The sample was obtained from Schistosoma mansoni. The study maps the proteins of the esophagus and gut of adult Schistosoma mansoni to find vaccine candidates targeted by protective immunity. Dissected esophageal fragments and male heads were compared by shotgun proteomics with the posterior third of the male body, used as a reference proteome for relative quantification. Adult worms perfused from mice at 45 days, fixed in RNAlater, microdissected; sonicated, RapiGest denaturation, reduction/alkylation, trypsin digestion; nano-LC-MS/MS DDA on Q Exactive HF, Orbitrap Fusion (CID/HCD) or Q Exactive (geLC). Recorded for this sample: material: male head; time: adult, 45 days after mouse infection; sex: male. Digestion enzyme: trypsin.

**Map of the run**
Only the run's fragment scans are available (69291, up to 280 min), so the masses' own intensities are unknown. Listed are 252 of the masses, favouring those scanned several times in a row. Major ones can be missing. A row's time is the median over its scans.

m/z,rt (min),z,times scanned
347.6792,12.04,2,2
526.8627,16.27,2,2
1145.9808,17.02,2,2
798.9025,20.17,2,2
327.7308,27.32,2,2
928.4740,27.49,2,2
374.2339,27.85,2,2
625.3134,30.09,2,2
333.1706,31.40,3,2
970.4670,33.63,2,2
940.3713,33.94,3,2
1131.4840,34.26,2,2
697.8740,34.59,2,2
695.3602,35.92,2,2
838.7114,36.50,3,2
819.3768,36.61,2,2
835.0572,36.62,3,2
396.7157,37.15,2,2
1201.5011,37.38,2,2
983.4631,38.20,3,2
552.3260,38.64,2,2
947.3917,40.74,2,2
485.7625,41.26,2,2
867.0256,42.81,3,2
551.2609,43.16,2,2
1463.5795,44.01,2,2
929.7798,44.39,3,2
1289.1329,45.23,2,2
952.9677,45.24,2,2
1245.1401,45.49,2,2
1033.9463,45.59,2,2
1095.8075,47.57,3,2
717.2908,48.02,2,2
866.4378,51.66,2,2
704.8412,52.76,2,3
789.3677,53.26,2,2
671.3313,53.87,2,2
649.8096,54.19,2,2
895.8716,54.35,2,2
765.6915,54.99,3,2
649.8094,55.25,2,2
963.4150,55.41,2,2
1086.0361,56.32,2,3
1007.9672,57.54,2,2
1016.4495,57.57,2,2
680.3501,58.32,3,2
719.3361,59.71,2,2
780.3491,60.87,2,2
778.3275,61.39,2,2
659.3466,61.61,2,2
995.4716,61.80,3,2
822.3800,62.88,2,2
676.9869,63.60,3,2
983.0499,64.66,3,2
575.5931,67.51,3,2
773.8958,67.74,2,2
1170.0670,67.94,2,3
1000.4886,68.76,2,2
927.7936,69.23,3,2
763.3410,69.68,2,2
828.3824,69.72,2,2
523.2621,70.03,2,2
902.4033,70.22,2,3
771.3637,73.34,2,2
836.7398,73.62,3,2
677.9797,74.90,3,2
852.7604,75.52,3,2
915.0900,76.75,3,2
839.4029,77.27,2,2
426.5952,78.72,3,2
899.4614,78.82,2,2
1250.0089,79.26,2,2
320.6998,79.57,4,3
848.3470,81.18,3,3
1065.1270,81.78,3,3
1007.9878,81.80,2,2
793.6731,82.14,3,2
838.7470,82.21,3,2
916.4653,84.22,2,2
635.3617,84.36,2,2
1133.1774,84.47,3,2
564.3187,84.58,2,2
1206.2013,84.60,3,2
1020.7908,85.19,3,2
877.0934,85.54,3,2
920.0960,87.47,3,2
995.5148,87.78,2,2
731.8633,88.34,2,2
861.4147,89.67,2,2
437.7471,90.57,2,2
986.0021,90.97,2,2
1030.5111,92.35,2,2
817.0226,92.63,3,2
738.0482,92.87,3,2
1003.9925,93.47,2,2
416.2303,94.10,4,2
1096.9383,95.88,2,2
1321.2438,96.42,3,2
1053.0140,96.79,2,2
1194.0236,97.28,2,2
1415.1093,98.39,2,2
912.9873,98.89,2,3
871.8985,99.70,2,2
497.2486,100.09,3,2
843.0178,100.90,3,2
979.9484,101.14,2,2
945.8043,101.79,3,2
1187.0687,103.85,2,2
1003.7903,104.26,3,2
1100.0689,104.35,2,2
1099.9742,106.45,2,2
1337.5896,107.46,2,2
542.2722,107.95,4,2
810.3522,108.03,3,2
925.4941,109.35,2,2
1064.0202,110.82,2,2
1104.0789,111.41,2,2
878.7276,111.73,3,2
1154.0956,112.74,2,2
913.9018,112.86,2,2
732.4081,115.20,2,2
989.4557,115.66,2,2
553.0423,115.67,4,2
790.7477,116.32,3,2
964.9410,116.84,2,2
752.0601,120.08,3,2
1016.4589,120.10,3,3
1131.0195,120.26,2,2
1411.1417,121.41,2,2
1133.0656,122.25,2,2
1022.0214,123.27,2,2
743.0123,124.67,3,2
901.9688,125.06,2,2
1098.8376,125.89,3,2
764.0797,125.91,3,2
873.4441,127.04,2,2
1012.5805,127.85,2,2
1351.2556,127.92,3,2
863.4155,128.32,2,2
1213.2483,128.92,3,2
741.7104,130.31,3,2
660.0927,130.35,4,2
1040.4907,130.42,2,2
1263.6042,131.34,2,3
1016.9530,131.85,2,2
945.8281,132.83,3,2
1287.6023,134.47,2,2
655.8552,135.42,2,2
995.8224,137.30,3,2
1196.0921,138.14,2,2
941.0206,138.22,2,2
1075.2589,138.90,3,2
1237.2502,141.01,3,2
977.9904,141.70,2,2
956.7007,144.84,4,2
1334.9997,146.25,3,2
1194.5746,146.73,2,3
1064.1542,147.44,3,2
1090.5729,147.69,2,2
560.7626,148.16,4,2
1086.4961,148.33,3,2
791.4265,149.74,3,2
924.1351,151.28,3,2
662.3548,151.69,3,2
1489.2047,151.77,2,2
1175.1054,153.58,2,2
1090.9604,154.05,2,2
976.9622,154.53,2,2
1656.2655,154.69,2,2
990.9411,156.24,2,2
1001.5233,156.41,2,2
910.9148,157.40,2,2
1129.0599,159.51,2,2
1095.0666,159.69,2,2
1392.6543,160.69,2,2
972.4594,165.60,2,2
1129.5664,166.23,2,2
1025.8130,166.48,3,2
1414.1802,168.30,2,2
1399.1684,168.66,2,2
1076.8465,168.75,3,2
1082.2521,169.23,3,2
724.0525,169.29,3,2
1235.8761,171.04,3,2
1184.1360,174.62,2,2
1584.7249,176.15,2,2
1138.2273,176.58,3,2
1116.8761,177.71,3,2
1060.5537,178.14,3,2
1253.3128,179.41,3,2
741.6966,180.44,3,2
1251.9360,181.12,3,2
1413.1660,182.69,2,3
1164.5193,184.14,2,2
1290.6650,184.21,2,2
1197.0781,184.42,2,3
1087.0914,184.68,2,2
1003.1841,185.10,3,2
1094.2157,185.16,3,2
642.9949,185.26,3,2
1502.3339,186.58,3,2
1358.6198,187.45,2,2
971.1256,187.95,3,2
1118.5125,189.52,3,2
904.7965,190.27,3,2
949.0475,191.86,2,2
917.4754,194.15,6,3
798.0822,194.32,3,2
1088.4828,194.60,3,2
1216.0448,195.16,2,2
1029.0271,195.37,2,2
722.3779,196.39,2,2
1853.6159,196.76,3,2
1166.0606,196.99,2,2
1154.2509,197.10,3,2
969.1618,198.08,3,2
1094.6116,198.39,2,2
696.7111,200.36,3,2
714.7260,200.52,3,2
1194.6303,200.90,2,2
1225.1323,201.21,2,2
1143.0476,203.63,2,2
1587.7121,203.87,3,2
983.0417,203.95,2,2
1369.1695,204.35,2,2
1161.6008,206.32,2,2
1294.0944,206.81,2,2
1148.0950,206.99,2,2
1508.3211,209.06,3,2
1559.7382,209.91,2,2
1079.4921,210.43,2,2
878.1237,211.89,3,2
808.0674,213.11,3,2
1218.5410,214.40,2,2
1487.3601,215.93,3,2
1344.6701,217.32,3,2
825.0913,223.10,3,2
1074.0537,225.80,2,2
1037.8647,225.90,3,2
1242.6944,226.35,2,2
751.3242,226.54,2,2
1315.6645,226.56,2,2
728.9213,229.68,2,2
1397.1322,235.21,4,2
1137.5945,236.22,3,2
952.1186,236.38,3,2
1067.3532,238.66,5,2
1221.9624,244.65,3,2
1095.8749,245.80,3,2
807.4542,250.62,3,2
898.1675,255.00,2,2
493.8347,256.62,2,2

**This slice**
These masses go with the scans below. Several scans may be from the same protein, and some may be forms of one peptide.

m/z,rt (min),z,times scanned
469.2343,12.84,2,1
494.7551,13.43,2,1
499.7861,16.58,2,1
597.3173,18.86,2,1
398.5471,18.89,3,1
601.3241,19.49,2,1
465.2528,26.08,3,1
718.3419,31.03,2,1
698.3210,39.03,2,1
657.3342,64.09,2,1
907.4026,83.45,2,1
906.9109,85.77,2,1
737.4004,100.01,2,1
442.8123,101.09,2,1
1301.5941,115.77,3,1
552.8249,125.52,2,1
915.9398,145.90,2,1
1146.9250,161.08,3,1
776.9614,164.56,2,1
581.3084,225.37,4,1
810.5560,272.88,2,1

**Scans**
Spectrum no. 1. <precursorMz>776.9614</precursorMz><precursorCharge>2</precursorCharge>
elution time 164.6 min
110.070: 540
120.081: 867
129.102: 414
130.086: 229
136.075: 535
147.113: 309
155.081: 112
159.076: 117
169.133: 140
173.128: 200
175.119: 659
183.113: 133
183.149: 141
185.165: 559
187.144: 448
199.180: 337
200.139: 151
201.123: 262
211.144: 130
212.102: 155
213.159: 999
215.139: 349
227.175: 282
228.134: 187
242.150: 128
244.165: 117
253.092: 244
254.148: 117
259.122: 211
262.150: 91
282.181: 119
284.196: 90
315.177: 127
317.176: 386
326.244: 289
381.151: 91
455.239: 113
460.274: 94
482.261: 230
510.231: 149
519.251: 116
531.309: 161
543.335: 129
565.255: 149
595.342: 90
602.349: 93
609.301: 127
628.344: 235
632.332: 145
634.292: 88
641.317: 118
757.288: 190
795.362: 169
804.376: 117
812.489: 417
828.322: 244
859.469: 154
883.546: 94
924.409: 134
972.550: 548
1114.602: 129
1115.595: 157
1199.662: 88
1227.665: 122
Explained peaks: 147.113 is y1, 460.274 is y4, 531.309 is y5, 602.349 is y6, 812.489 is y8, 1114.602 is y11, 1227.665 is y12, 213.159 is b2, 326.244 is b3, 129.102 is y1-H2O, 130.086 is y1-NH3, 200.139 is y2-H2O, 201.123 is y2-NH3, 185.165 is a2, 282.181 is PLA internal, 284.196 is LLG internal, 482.261 is PLAAE internal, 595.342 is PLAAEI internal
Rank 1: VLLLGMNPLAAEIAK, very high
From: SUMO-activating enzyme subunit 1 (G4VBY2)

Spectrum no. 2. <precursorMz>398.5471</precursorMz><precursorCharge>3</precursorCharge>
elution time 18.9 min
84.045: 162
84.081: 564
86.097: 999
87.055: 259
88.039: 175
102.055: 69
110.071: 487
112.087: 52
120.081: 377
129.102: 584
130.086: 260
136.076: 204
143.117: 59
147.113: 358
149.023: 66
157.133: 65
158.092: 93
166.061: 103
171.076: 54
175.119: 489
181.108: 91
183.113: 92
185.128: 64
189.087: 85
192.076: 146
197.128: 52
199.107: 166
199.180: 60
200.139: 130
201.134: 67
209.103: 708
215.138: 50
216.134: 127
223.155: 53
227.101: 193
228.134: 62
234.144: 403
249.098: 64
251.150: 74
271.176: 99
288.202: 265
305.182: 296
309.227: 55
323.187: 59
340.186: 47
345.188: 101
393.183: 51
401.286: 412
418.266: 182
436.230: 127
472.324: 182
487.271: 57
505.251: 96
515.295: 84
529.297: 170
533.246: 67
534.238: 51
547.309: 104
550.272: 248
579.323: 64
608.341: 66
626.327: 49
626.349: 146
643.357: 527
Explained peaks: 147.113 is y1, 234.144 is y2, 305.182 is y3, 418.266 is y4, 547.309 is y5, 209.103 is b2, 436.230 is b4, 550.272 is b5, 129.102 is y1-H2O, 130.086 is y1-NH3, 216.134 is y2-H2O, 529.297 is y5-H2O, 626.349 is y6-H2O, 533.246 is b5-NH3, 181.108 is a2, 157.133 is IA-CO internal, 185.128 is IA internal, 199.107 is PE-CO internal, 200.139 is LN-CO internal, 223.155 is HL-CO internal, 227.101 is PE internal, 228.134 is LN internal, 251.150 is HL internal, 340.186 is PEI internal, 84.045 is E-H2O immonium, 84.081 is K-NH3 immonium, 86.097 is L/I immonium, 87.055 is N immonium, 102.055 is E immonium, 110.071 is H immonium
Rank 1: AHLNNPEIASK, very high
From: Stress-induced-phosphoprotein 1 (G4VPU9)

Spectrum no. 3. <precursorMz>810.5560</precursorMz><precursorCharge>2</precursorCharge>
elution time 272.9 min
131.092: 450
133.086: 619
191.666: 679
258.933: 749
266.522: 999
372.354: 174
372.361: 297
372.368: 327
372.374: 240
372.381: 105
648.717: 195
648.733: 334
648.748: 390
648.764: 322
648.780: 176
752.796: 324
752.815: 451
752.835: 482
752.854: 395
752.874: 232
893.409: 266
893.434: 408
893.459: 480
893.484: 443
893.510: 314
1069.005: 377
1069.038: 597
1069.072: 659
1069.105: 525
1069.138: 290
Explained peaks: no ion series assigned
Rank 1: not identified

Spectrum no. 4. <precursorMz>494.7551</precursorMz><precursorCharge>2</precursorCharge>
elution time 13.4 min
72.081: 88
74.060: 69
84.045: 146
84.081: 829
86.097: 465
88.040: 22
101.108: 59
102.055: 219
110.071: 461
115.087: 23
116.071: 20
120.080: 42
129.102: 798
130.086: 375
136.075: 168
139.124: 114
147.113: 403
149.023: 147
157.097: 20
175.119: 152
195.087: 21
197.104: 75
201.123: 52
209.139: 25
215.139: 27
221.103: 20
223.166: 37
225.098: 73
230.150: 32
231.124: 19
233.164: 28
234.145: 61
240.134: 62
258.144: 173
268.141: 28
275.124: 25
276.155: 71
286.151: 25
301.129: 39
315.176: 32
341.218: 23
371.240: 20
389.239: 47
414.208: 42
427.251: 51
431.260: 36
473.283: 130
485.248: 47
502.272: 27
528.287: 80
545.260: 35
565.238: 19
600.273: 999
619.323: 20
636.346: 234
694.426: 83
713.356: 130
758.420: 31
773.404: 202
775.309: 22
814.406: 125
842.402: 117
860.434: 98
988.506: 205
Explained peaks: 147.113 is y1, 276.155 is y2, 389.239 is y3, 414.208 is b4, 485.248 is b5, 600.273 is b6, 713.356 is b7, 842.402 is b8, 129.102 is y1-H2O, 130.086 is y1-NH3, 258.144 is y2-H2O, 197.104 is b2-NH3, 268.141 is b3-NH3, 814.406 is a8, 988.506 is prec, 84.045 is E-H2O immonium, 84.081 is K-NH3 immonium, 86.097 is L/I immonium, 88.040 is D immonium, 101.108 is K immonium, 102.055 is E immonium
Rank 1: GRAEADIEK, very high
From: Stress-induced-phosphoprotein 1 (G4VPU9)
Likely co-fragmented peptide: KSHYGIQR (2+), giving 175.119 is y1, 473.283 is y4, 636.346 is y5, 773.404 is y6, 860.434 is y7

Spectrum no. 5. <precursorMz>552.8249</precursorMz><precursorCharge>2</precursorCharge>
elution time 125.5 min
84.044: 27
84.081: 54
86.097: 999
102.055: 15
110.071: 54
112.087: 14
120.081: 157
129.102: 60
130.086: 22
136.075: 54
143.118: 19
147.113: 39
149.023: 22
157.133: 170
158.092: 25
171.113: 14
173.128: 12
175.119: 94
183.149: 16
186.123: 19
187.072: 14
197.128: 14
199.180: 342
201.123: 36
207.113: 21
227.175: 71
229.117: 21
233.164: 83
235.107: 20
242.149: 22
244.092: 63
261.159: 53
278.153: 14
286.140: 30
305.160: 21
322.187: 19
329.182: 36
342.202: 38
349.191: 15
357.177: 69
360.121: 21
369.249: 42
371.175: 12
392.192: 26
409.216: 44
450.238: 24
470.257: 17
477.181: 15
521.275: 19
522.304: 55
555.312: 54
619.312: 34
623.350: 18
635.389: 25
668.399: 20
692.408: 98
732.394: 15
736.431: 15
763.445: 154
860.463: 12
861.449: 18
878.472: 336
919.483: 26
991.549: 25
Explained peaks: 175.119 is y1, 322.187 is y2, 409.216 is y3, 522.304 is y4, 635.389 is y5, 692.408 is y6, 763.445 is y7, 878.472 is y8, 991.549 is y9, 227.175 is b2, 342.202 is b3, 470.257 is b5, 158.092 is y1-NH3, 305.160 is y2-NH3, 392.192 is y3-NH3, 860.463 is y8-H2O, 861.449 is y8-NH3, 199.180 is a2, 143.118 is GL-CO internal, 171.113 is GL internal, 173.128 is IS-CO internal, 187.072 is DA internal, 201.123 is IS internal, 207.113 is SF-CO internal, 229.117 is ID internal, 235.107 is SF internal, 244.092 is DAG internal, 86.097 is L/I immonium, 112.087 is R-NH3 immonium, 120.081 is F immonium
Rank 1: LIDAGLISFR, very high
From: Stress-induced-phosphoprotein 1 (G4VPU9)
Likely co-fragmented peptide: AIGDLIATAMK (2+), giving 147.113 is y1, 242.149 is b3, 278.153 is y2, 349.191 is y3, 357.177 is b4, 450.238 is y4, 521.275 is y5

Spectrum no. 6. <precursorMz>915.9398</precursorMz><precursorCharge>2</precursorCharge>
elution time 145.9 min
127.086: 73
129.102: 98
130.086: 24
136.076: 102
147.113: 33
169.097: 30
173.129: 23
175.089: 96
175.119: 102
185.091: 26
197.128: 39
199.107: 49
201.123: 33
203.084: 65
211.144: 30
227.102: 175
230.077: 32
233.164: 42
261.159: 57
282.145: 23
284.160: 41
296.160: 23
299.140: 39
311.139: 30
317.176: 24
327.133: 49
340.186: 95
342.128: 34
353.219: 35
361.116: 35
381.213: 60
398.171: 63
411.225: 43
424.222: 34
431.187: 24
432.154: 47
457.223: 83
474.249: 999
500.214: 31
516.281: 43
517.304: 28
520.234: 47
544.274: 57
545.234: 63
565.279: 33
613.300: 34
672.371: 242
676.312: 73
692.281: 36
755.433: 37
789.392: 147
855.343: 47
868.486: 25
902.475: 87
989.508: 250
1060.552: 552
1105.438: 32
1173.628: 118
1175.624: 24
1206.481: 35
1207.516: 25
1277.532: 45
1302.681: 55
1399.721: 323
Explained peaks: 175.119 is y1, 474.249 is y4, 676.312 is y6, 789.392 is y7, 902.475 is y8, 989.508 is y9, 1060.552 is y10, 1173.628 is y11, 1302.681 is y12, 1399.721 is y13, 203.084 is b2, 432.154 is b4, 457.223 is y4-NH3, 175.089 is a2, 169.097 is PA internal, 173.129 is SI-CO internal, 199.107 is PE-CO internal, 201.123 is SI internal, 227.102 is PE internal, 230.077 is ND internal, 340.186 is PEI internal, 342.128 is DPE internal, 361.116 is MND internal, 411.225 is PEIA internal
Rank 1: AMNDPEIASILSDPAMR, very high
From: Stress-induced-phosphoprotein 1 (G4VPU9)

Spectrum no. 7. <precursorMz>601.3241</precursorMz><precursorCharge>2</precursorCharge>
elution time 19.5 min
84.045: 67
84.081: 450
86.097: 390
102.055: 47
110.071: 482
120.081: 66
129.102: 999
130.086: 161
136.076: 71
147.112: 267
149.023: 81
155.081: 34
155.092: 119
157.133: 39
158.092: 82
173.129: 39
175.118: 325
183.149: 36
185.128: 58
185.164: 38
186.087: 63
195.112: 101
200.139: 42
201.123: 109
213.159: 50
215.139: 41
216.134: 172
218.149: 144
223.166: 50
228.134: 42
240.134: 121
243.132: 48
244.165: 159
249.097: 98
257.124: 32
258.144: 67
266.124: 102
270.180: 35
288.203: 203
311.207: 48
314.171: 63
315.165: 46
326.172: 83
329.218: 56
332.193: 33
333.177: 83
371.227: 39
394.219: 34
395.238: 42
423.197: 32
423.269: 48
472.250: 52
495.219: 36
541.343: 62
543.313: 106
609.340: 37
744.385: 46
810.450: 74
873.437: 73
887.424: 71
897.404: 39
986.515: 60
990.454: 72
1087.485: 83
Explained peaks: 147.112 is y1, 218.149 is y2, 333.177 is y3, 543.313 is y5, 744.385 is y7, 873.437 is y8, 986.515 is y9, 216.134 is b2, 329.218 is b3, 129.102 is y1-H2O, 130.086 is y1-NH3, 200.139 is y2-H2O, 201.123 is y2-NH3, 315.165 is y3-H2O, 311.207 is b3-H2O, 326.172 is PID internal, 371.227 is KIE internal, 84.045 is E-H2O immonium, 84.081 is K-NH3 immonium, 86.097 is L/I immonium, 102.055 is E immonium
Rank 1: SKIENSPIDAK, very high
From: Putative fad oxidoreductase (A0A3Q0KKL2)

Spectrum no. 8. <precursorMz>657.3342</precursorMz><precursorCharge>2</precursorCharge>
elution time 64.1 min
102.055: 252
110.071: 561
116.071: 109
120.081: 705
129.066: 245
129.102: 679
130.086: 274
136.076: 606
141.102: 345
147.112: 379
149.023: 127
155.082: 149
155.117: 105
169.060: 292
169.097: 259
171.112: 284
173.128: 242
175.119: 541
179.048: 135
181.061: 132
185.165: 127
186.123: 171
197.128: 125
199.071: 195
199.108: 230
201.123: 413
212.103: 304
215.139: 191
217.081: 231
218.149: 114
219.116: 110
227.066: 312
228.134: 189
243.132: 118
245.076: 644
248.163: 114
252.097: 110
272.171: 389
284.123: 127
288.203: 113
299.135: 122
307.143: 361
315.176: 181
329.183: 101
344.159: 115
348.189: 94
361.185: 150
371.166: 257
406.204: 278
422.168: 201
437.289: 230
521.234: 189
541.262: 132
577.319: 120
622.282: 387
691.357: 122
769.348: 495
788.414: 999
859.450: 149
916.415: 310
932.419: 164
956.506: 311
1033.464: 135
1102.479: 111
Explained peaks: 147.112 is y1, 248.163 is y2, 577.319 is y5, 691.357 is y6, 788.414 is y7, 859.450 is y8, 956.506 is y9, 245.076 is b2, 129.102 is y1-H2O, 130.086 is y1-NH3, 227.066 is b2-H2O, 102.055 is a1, 217.081 is a2, 299.135 is PNS internal, 541.262 is PNSLE internal
Rank 1: EDLPAPNSLETK, very high
From: Mucin-5AC-like (G4VSD6)

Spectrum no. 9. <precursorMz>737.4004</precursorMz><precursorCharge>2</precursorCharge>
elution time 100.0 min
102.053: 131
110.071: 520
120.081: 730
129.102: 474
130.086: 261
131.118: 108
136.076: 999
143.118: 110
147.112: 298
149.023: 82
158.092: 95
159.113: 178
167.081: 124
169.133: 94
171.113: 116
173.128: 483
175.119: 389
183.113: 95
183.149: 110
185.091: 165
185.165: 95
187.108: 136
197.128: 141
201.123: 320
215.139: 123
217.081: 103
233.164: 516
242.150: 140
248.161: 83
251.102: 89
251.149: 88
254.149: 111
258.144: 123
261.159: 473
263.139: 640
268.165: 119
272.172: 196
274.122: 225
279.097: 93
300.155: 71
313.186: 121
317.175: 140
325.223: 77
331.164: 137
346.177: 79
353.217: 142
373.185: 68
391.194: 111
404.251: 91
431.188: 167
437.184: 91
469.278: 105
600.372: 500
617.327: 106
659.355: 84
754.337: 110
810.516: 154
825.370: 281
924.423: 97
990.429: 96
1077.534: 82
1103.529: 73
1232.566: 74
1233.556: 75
Explained peaks: 147.112 is y1, 248.161 is y2, 404.251 is y4, 600.372 is y6, 810.516 is y8, 201.123 is b2, 129.102 is y1-H2O, 130.086 is y1-NH3, 183.113 is b2-H2O, 346.177 is b3-H2O, 173.128 is a2, 254.149 is PVG internal, 258.144 is GVT internal, 353.217 is PVGV internal, 136.076 is Y immonium
Rank 1: SLYDGQPIPVGVTK, high
From: RUN domain-containing protein (A0A3Q0KCY5)

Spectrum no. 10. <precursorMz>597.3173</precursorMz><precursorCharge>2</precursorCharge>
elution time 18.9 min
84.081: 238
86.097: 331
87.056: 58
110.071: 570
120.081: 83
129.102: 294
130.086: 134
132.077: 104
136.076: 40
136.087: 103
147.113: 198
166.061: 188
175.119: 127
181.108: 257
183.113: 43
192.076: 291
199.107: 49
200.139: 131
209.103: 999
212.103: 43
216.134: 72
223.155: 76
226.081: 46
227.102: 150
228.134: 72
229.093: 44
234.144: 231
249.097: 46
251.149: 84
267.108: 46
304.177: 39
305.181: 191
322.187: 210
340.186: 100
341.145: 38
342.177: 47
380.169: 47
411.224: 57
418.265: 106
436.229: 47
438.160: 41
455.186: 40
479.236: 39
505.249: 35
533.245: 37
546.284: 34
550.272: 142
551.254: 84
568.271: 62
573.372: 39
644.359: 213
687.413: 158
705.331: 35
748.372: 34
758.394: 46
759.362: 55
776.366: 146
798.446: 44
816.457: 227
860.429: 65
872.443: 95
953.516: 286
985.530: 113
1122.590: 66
The same neutral mass as scan 2, at another charge and at about the same time. Shared peaks include scan 2's b2, b4, b5, y1, y2, y3 and y4.
Explained peaks: 147.113 is y1, 234.144 is y2, 305.181 is y3, 418.265 is y4, 644.359 is y6, 872.443 is y8, 985.530 is y9, 1122.590 is y10, 209.103 is b2, 322.187 is b3, 436.229 is b4, 550.272 is b5, 776.366 is b7, 129.102 is y1-H2O, 130.086 is y1-NH3, 216.134 is y2-H2O, 304.177 is b3-H2O, 533.245 is b5-NH3, 181.108 is a2, 748.372 is a7, 199.107 is PE-CO internal, 200.139 is LN-CO internal, 212.103 is NP internal, 223.155 is HL-CO internal, 227.102 is PE internal, 228.134 is LN internal, 229.093 is NN internal, 251.149 is HL internal, 340.186 is PEI internal, 341.145 is NPE internal, 342.177 is LNN internal, 411.224 is PEIA internal, 455.186 is NNPE internal, 479.236 is HLNN internal, 84.081 is K-NH3 immonium, 86.097 is L/I immonium, 87.056 is N immonium, 110.071 is H immonium
Rank 1: AHLNNPEIASK, very high
From: Stress-induced-phosphoprotein 1 (G4VPU9)
Likely co-fragmented peptide: NQHENTALLR (2+), giving 175.119 is y1, 380.169 is b3, 573.372 is y5, 687.413 is y6, 816.457 is y7, 953.516 is y8

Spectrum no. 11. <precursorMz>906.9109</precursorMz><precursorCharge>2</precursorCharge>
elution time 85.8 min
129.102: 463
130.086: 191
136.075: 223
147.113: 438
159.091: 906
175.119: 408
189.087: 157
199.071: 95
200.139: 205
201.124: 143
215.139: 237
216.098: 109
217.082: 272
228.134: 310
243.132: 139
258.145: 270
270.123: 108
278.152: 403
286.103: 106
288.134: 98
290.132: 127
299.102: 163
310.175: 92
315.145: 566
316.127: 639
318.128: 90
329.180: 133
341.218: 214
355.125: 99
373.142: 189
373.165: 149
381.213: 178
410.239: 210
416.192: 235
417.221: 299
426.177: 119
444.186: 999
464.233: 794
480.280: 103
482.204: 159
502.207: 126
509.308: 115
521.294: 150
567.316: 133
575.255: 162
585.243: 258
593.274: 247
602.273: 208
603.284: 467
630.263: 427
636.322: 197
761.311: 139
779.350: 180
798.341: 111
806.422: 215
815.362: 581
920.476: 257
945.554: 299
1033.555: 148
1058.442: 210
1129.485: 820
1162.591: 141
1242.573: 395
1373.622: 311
Explained peaks: 147.113 is y1, 521.294 is y5, 636.322 is y6, 806.422 is y8, 920.476 is y9, 1033.555 is y10, 1162.591 is y11, 217.082 is b2, 129.102 is y1-H2O, 130.086 is y1-NH3, 199.071 is b2-H2O, 286.103 is b3-H2O, 373.142 is b4-H2O, 189.087 is a2
Rank 1: SESSMEELNGIDTSSVK, high
From: Mucin-5AC-like (G4VSD6)

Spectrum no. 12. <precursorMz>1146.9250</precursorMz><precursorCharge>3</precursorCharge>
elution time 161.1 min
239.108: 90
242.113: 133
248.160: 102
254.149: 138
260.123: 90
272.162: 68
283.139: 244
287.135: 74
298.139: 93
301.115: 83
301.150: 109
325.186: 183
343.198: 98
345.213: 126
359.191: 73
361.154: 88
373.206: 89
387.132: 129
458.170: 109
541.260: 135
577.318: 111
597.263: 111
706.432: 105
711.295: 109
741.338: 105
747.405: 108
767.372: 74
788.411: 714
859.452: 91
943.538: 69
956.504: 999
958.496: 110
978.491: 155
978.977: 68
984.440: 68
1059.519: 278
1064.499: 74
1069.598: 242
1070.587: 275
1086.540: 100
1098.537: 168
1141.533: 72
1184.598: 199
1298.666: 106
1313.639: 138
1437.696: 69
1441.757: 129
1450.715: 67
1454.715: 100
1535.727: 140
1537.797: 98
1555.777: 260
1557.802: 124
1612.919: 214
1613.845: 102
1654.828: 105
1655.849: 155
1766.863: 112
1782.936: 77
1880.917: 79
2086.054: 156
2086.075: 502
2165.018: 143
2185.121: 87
Against scan 8, this peptide measures about 2125.10 Da heavier. Recurring here: that scan's y2, y5, y7, y8 and y9.
Explained peaks: 248.160 is y2, 577.318 is y5, 788.411 is y7, 859.452 is y8, 956.504 is y9, 1069.598 is y10, 1184.598 is y11, 1313.639 is y12, 1441.757 is y13, 1555.777 is y14, 1782.936 is y16, 2086.075 is y19, 2185.121 is y20, 343.198 is b4, 1141.533 is b12, 1557.802 is b16, 359.191 is y3-H2O, 1537.797 is y14-H2O, 325.186 is b4-H2O, 254.149 is AIS-H2O internal, 272.162 is AIS internal, 283.139 is APN internal, 287.135 is SAQ internal, 301.115 is DGQ internal, 541.260 is PNSLE internal
Rank 1: AAISAQGEDGQLLVGFVQVNKEDLPAPNSLETK, very high
From: Mucin-5AC-like (G4VSD6)

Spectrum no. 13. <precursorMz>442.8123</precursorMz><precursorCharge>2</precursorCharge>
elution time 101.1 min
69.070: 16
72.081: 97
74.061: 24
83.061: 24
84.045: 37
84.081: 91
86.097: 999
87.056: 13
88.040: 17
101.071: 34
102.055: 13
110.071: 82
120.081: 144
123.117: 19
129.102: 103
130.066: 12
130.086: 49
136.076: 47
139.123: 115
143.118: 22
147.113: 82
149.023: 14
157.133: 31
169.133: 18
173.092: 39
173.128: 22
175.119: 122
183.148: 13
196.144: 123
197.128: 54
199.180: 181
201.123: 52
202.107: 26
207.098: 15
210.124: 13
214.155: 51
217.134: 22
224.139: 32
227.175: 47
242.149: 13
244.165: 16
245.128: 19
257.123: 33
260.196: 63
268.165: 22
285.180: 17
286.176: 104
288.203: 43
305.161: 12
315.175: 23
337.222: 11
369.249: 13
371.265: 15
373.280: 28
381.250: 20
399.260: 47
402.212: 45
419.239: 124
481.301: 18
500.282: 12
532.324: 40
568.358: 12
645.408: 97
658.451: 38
Explained peaks: 147.113 is y1, 260.196 is y2, 373.280 is y3, 658.451 is y6, 227.175 is b2, 399.260 is b4, 129.102 is y1-H2O, 130.086 is y1-NH3, 381.250 is b4-H2O, 199.180 is a2, 371.265 is a4, 173.092 is TA internal, 268.165 is LTA-H2O internal, 286.176 is LTA internal, 74.061 is T immonium, 84.081 is K-NH3 immonium, 86.097 is L/I immonium
Rank 1: LLTAIILK, very high
From: Putative fad oxidoreductase (A0A3Q0KKL2)

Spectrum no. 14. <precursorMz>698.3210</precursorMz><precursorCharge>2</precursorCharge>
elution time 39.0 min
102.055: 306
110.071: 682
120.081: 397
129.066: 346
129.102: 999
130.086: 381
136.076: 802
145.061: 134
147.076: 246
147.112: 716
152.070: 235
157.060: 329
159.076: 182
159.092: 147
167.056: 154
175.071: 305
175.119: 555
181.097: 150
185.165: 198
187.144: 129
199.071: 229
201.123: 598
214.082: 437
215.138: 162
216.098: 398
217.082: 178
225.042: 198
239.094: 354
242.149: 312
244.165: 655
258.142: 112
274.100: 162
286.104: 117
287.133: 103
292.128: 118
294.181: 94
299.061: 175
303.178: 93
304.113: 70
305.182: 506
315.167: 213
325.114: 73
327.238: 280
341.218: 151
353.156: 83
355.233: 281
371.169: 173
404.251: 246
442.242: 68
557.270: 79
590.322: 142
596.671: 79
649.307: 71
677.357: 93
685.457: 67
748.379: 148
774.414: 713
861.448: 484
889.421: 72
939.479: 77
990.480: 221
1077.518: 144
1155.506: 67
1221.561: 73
Explained peaks: 147.112 is y1, 305.182 is y3, 404.251 is y4, 590.322 is y5, 677.357 is y6, 774.414 is y7, 861.448 is y8, 990.480 is y9, 1077.518 is y10, 1221.561 is y12, 175.071 is b2, 129.102 is y1-H2O, 130.086 is y1-NH3, 201.123 is y2-NH3, 157.060 is b2-H2O, 214.082 is b3-H2O, 147.076 is a2, 258.142 is VSA internal, 286.104 is SSE-H2O internal, 304.113 is SSE internal, 371.169 is PSW internal, 557.270 is PSWVS internal, 102.055 is E immonium, 159.092 is W immonium
Rank 1: SSGSSESPSWVSAK, very high
From: Putative fad oxidoreductase (A0A3Q0KKL2)

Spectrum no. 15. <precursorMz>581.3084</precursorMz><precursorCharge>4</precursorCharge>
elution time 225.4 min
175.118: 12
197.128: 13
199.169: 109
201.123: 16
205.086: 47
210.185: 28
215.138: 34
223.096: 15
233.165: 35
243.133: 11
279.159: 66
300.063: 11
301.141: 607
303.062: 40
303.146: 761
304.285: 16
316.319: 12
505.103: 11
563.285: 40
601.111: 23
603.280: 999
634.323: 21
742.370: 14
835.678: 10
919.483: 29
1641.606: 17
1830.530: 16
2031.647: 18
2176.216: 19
Explained peaks: no ion series assigned
Rank 1: no reliable match

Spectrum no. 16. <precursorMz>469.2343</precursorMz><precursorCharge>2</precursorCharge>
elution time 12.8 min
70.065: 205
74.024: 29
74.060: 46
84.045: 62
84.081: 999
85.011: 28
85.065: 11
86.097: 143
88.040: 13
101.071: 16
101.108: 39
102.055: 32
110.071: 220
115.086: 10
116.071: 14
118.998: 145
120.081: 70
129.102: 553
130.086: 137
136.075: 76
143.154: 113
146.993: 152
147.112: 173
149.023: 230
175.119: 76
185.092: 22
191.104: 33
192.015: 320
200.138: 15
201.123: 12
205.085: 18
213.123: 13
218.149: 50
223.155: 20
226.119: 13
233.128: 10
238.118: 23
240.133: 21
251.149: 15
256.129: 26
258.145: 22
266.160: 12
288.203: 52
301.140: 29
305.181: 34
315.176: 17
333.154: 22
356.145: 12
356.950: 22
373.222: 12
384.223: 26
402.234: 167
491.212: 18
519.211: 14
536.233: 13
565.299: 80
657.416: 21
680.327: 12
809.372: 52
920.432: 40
Explained peaks: 147.112 is y1, 218.149 is y2, 305.181 is y3, 402.234 is y4, 565.299 is y5, 680.327 is y6, 809.372 is y7, 258.145 is b2, 536.233 is b4, 129.102 is y1-H2O, 130.086 is y1-NH3, 200.138 is y2-H2O, 201.123 is y2-NH3, 384.223 is y4-H2O, 240.133 is b2-H2O, 356.145 is b3-NH3, 519.211 is b4-NH3, 101.108 is a1, 238.118 is PSA-H2O internal, 256.129 is PSA internal, 70.065 is P immonium, 84.045 is E-H2O immonium, 84.081 is K-NH3 immonium, 88.040 is D immonium, 102.055 is E immonium, 136.075 is Y immonium
Rank 1: KEDYPSAK, very high
From: Stress-induced-phosphoprotein 1 (G4VPU9)

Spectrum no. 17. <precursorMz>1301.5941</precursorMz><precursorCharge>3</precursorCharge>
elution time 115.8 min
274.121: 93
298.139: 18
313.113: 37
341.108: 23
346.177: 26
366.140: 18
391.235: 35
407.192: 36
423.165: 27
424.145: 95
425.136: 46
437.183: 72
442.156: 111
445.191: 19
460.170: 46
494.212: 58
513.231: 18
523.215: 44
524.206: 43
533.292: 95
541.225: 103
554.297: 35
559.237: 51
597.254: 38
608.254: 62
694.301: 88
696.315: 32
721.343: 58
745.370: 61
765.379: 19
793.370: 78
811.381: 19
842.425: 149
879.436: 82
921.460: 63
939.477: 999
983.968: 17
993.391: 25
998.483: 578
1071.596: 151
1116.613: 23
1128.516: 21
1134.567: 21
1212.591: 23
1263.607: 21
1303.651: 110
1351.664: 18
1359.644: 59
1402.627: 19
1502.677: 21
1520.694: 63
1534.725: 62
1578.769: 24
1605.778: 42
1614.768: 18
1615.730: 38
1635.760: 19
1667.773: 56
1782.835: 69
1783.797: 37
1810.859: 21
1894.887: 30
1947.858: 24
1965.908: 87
Explained peaks: 533.292 is y5, 745.370 is y7, 842.425 is y8, 939.477 is y9, 1212.591 is y12, 1128.516 is y21 2+, 460.170 is b4, 559.237 is b5, 921.460 is y9-H2O, 341.108 is b3-H2O, 442.156 is b4-H2O, 541.225 is b5-H2O, 391.235 is VPPP internal, 407.192 is PPPD internal, 597.254 is PPDSAE internal
Rank 1: ENDTVVNQTQDSNTTSTDFEVVEHSSVPPPDSAEVK, low
From: Mucin-5AC-like (G4VSD6), if the peptide is right

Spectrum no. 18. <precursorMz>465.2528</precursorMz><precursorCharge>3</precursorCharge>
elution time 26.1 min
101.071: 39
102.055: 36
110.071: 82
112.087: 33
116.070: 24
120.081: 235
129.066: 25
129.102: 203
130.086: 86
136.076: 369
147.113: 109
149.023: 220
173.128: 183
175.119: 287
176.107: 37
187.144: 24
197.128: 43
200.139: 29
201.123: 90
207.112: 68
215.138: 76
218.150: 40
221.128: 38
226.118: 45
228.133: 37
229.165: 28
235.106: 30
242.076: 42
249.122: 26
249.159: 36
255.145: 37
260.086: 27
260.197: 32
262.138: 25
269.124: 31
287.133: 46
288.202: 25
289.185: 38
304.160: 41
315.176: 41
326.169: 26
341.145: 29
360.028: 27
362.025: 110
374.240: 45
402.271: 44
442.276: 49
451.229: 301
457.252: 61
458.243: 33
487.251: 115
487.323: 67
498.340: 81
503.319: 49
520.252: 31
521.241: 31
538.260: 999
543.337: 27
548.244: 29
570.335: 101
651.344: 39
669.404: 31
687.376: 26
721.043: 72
Explained peaks: no ion series assigned
Rank 1: no peptide assigned

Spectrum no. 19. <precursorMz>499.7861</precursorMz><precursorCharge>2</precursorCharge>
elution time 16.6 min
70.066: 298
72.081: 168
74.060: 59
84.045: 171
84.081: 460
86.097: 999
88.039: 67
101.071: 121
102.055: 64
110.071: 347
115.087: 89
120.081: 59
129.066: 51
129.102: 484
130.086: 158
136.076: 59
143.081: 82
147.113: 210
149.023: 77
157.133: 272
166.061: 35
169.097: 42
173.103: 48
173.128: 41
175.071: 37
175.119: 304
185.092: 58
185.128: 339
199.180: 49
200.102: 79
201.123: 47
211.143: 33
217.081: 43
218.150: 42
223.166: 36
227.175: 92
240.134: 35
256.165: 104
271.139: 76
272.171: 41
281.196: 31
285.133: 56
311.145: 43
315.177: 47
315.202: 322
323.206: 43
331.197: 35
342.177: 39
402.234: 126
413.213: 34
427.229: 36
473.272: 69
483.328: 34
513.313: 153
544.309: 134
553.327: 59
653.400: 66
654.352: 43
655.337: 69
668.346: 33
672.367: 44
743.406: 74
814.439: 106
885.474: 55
Explained peaks: 147.113 is y1, 218.150 is y2, 315.202 is y3, 402.234 is y4, 473.272 is y5, 544.309 is y6, 672.367 is y7, 743.406 is y8, 814.439 is y9, 885.474 is y10, 185.128 is b2, 256.165 is b3, 129.102 is y1-H2O, 130.086 is y1-NH3, 201.123 is y2-NH3, 654.352 is y7-H2O, 655.337 is y7-NH3, 157.133 is a2, 115.087 is AA-CO internal, 143.081 is AA internal, 169.097 is PA internal, 185.092 is SP internal, 200.102 is AQ internal, 271.139 is AAQ internal, 342.177 is AAAQ internal, 70.066 is P immonium, 84.045 is Q-NH3 immonium, 84.081 is K-NH3 immonium, 86.097 is L/I immonium, 101.071 is Q immonium
Rank 1: IAAAQAASPAK, very high
From: Mucin-5AC-like (G4VSD6)

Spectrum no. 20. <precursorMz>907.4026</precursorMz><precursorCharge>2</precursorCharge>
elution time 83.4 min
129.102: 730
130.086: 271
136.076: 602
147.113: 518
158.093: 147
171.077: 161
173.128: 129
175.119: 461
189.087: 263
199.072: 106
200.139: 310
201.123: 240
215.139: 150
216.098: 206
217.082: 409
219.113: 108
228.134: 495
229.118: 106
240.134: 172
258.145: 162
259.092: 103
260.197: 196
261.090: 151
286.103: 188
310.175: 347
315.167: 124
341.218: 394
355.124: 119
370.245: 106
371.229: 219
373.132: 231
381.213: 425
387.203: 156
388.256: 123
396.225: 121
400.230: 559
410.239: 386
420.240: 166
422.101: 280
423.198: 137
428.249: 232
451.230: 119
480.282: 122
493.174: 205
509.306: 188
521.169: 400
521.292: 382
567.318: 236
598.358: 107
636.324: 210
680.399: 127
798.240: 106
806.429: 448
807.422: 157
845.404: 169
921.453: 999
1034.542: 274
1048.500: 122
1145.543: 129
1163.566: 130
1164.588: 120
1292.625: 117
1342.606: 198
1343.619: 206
Compared with scan 11, this peptide measures about 0.98 Da heavier. Shared peaks include that scan's b2, y1, y5, y6 and y8. Moved by the same mass: scan 11's y9 to 921.453, y10 to 1034.542, y11 to 1163.566.
Explained peaks: 147.113 is y1, 420.240 is y4, 521.292 is y5, 636.324 is y6, 806.429 is y8, 921.453 is y9, 1034.542 is y10, 1163.566 is y11, 1292.625 is y12, 217.082 is b2, 129.102 is y1-H2O, 130.086 is y1-NH3, 199.072 is b2-H2O, 286.103 is b3-H2O, 373.132 is b4-H2O, 189.087 is a2
Rank 1: SESSMEELN(+0.98)GIDTSSVK, very high
From: Mucin-5AC-like (G4VSD6)

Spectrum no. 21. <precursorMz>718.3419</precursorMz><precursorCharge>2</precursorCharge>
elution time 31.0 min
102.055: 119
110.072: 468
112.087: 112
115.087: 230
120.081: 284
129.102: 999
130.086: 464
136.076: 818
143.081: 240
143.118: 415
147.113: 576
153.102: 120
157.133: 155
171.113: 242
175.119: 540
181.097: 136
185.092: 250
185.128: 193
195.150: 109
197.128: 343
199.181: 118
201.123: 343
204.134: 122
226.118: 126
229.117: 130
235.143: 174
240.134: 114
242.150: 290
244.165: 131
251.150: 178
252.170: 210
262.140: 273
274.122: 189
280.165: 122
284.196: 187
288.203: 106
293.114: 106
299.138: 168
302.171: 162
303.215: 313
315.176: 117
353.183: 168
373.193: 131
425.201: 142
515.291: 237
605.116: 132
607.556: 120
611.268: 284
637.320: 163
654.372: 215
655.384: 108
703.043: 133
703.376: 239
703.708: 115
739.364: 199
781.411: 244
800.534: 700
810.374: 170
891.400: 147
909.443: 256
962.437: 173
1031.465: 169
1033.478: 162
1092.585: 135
Explained peaks: 147.113 is y1, 262.140 is y2, 425.201 is y3, 611.268 is y5, 739.364 is y6, 1031.465 is y8, 143.081 is b2, 242.150 is b3, 129.102 is y1-H2O, 130.086 is y1-NH3, 115.087 is a2, 102.055 is E immonium, 136.076 is Y immonium
Rank 1: AAVYYEKGEYDK, very high
From: Stress-induced-phosphoprotein 1 (G4VPU9)

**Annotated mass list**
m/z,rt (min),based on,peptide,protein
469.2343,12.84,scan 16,KEDYPSAK,Stress-induced-phosphoprotein 1 (G4VPU9)
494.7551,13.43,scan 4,GRAEADIEK,Stress-induced-phosphoprotein 1 (G4VPU9)
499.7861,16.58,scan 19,IAAAQAASPAK,Mucin-5AC-like (G4VSD6)
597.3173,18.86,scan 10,AHLNNPEIASK,Stress-induced-phosphoprotein 1 (G4VPU9)
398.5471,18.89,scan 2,AHLNNPEIASK,Stress-induced-phosphoprotein 1 (G4VPU9)
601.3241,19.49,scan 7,SKIENSPIDAK,Putative fad oxidoreductase (A0A3Q0KKL2)
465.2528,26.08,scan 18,unlabelled,-
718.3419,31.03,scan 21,AAVYYEKGEYDK,Stress-induced-phosphoprotein 1 (G4VPU9)
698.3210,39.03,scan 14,SSGSSESPSWVSAK,Putative fad oxidoreductase (A0A3Q0KKL2)
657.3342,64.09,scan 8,EDLPAPNSLETK,Mucin-5AC-like (G4VSD6)
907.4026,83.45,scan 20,SESSMEELN(+0.98)GIDTSSVK,Mucin-5AC-like (G4VSD6)
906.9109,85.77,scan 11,SESSMEELNGIDTSSVK,Mucin-5AC-like (G4VSD6)
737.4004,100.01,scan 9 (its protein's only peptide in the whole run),SLYDGQPIPVGVTK,RUN domain-containing protein (A0A3Q0KCY5) (rests on one peptide)
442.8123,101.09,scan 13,LLTAIILK,Putative fad oxidoreductase (A0A3Q0KKL2)
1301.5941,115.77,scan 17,ENDTVVNQTQDSNTTSTDFEVVEHSSVPPPDSAEVK (uncertain),"Mucin-5AC-like (G4VSD6), if the peptide is right"
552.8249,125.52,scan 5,LIDAGLISFR,Stress-induced-phosphoprotein 1 (G4VPU9)
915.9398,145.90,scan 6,AMNDPEIASILSDPAMR,Stress-induced-phosphoprotein 1 (G4VPU9)
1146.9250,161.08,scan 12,AAISAQGEDGQLLVGFVQVNKEDLPAPNSLETK,Mucin-5AC-like (G4VSD6)
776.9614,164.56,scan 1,VLLLGMNPLAAEIAK,SUMO-activating enzyme subunit 1 (G4VBY2)
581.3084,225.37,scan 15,unlabelled,-
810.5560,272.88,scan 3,unlabelled,-

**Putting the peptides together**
- Scans 2, 4, 5, 6, 10, 16 and 21: 6 peptides of Stress-induced-phosphoprotein 1 (G4VPU9). These scans cover residues 2-10, 47-58, 94-101, 266-282, 296-306 and 310-319 of its 319 residues.
- Scans 7, 13 and 14: 3 peptides of Putative fad oxidoreductase (A0A3Q0KKL2). These scans cover residues 95-108, 225-235 and 351-358 of its 402 residues.
- Scans 8, 11, 12, 19 and 20: 4 peptides of Mucin-5AC-like (G4VSD6). These scans cover residues 22-32, 62-78 and 155-187 of its 282 residues. Scan 17 may belong here too.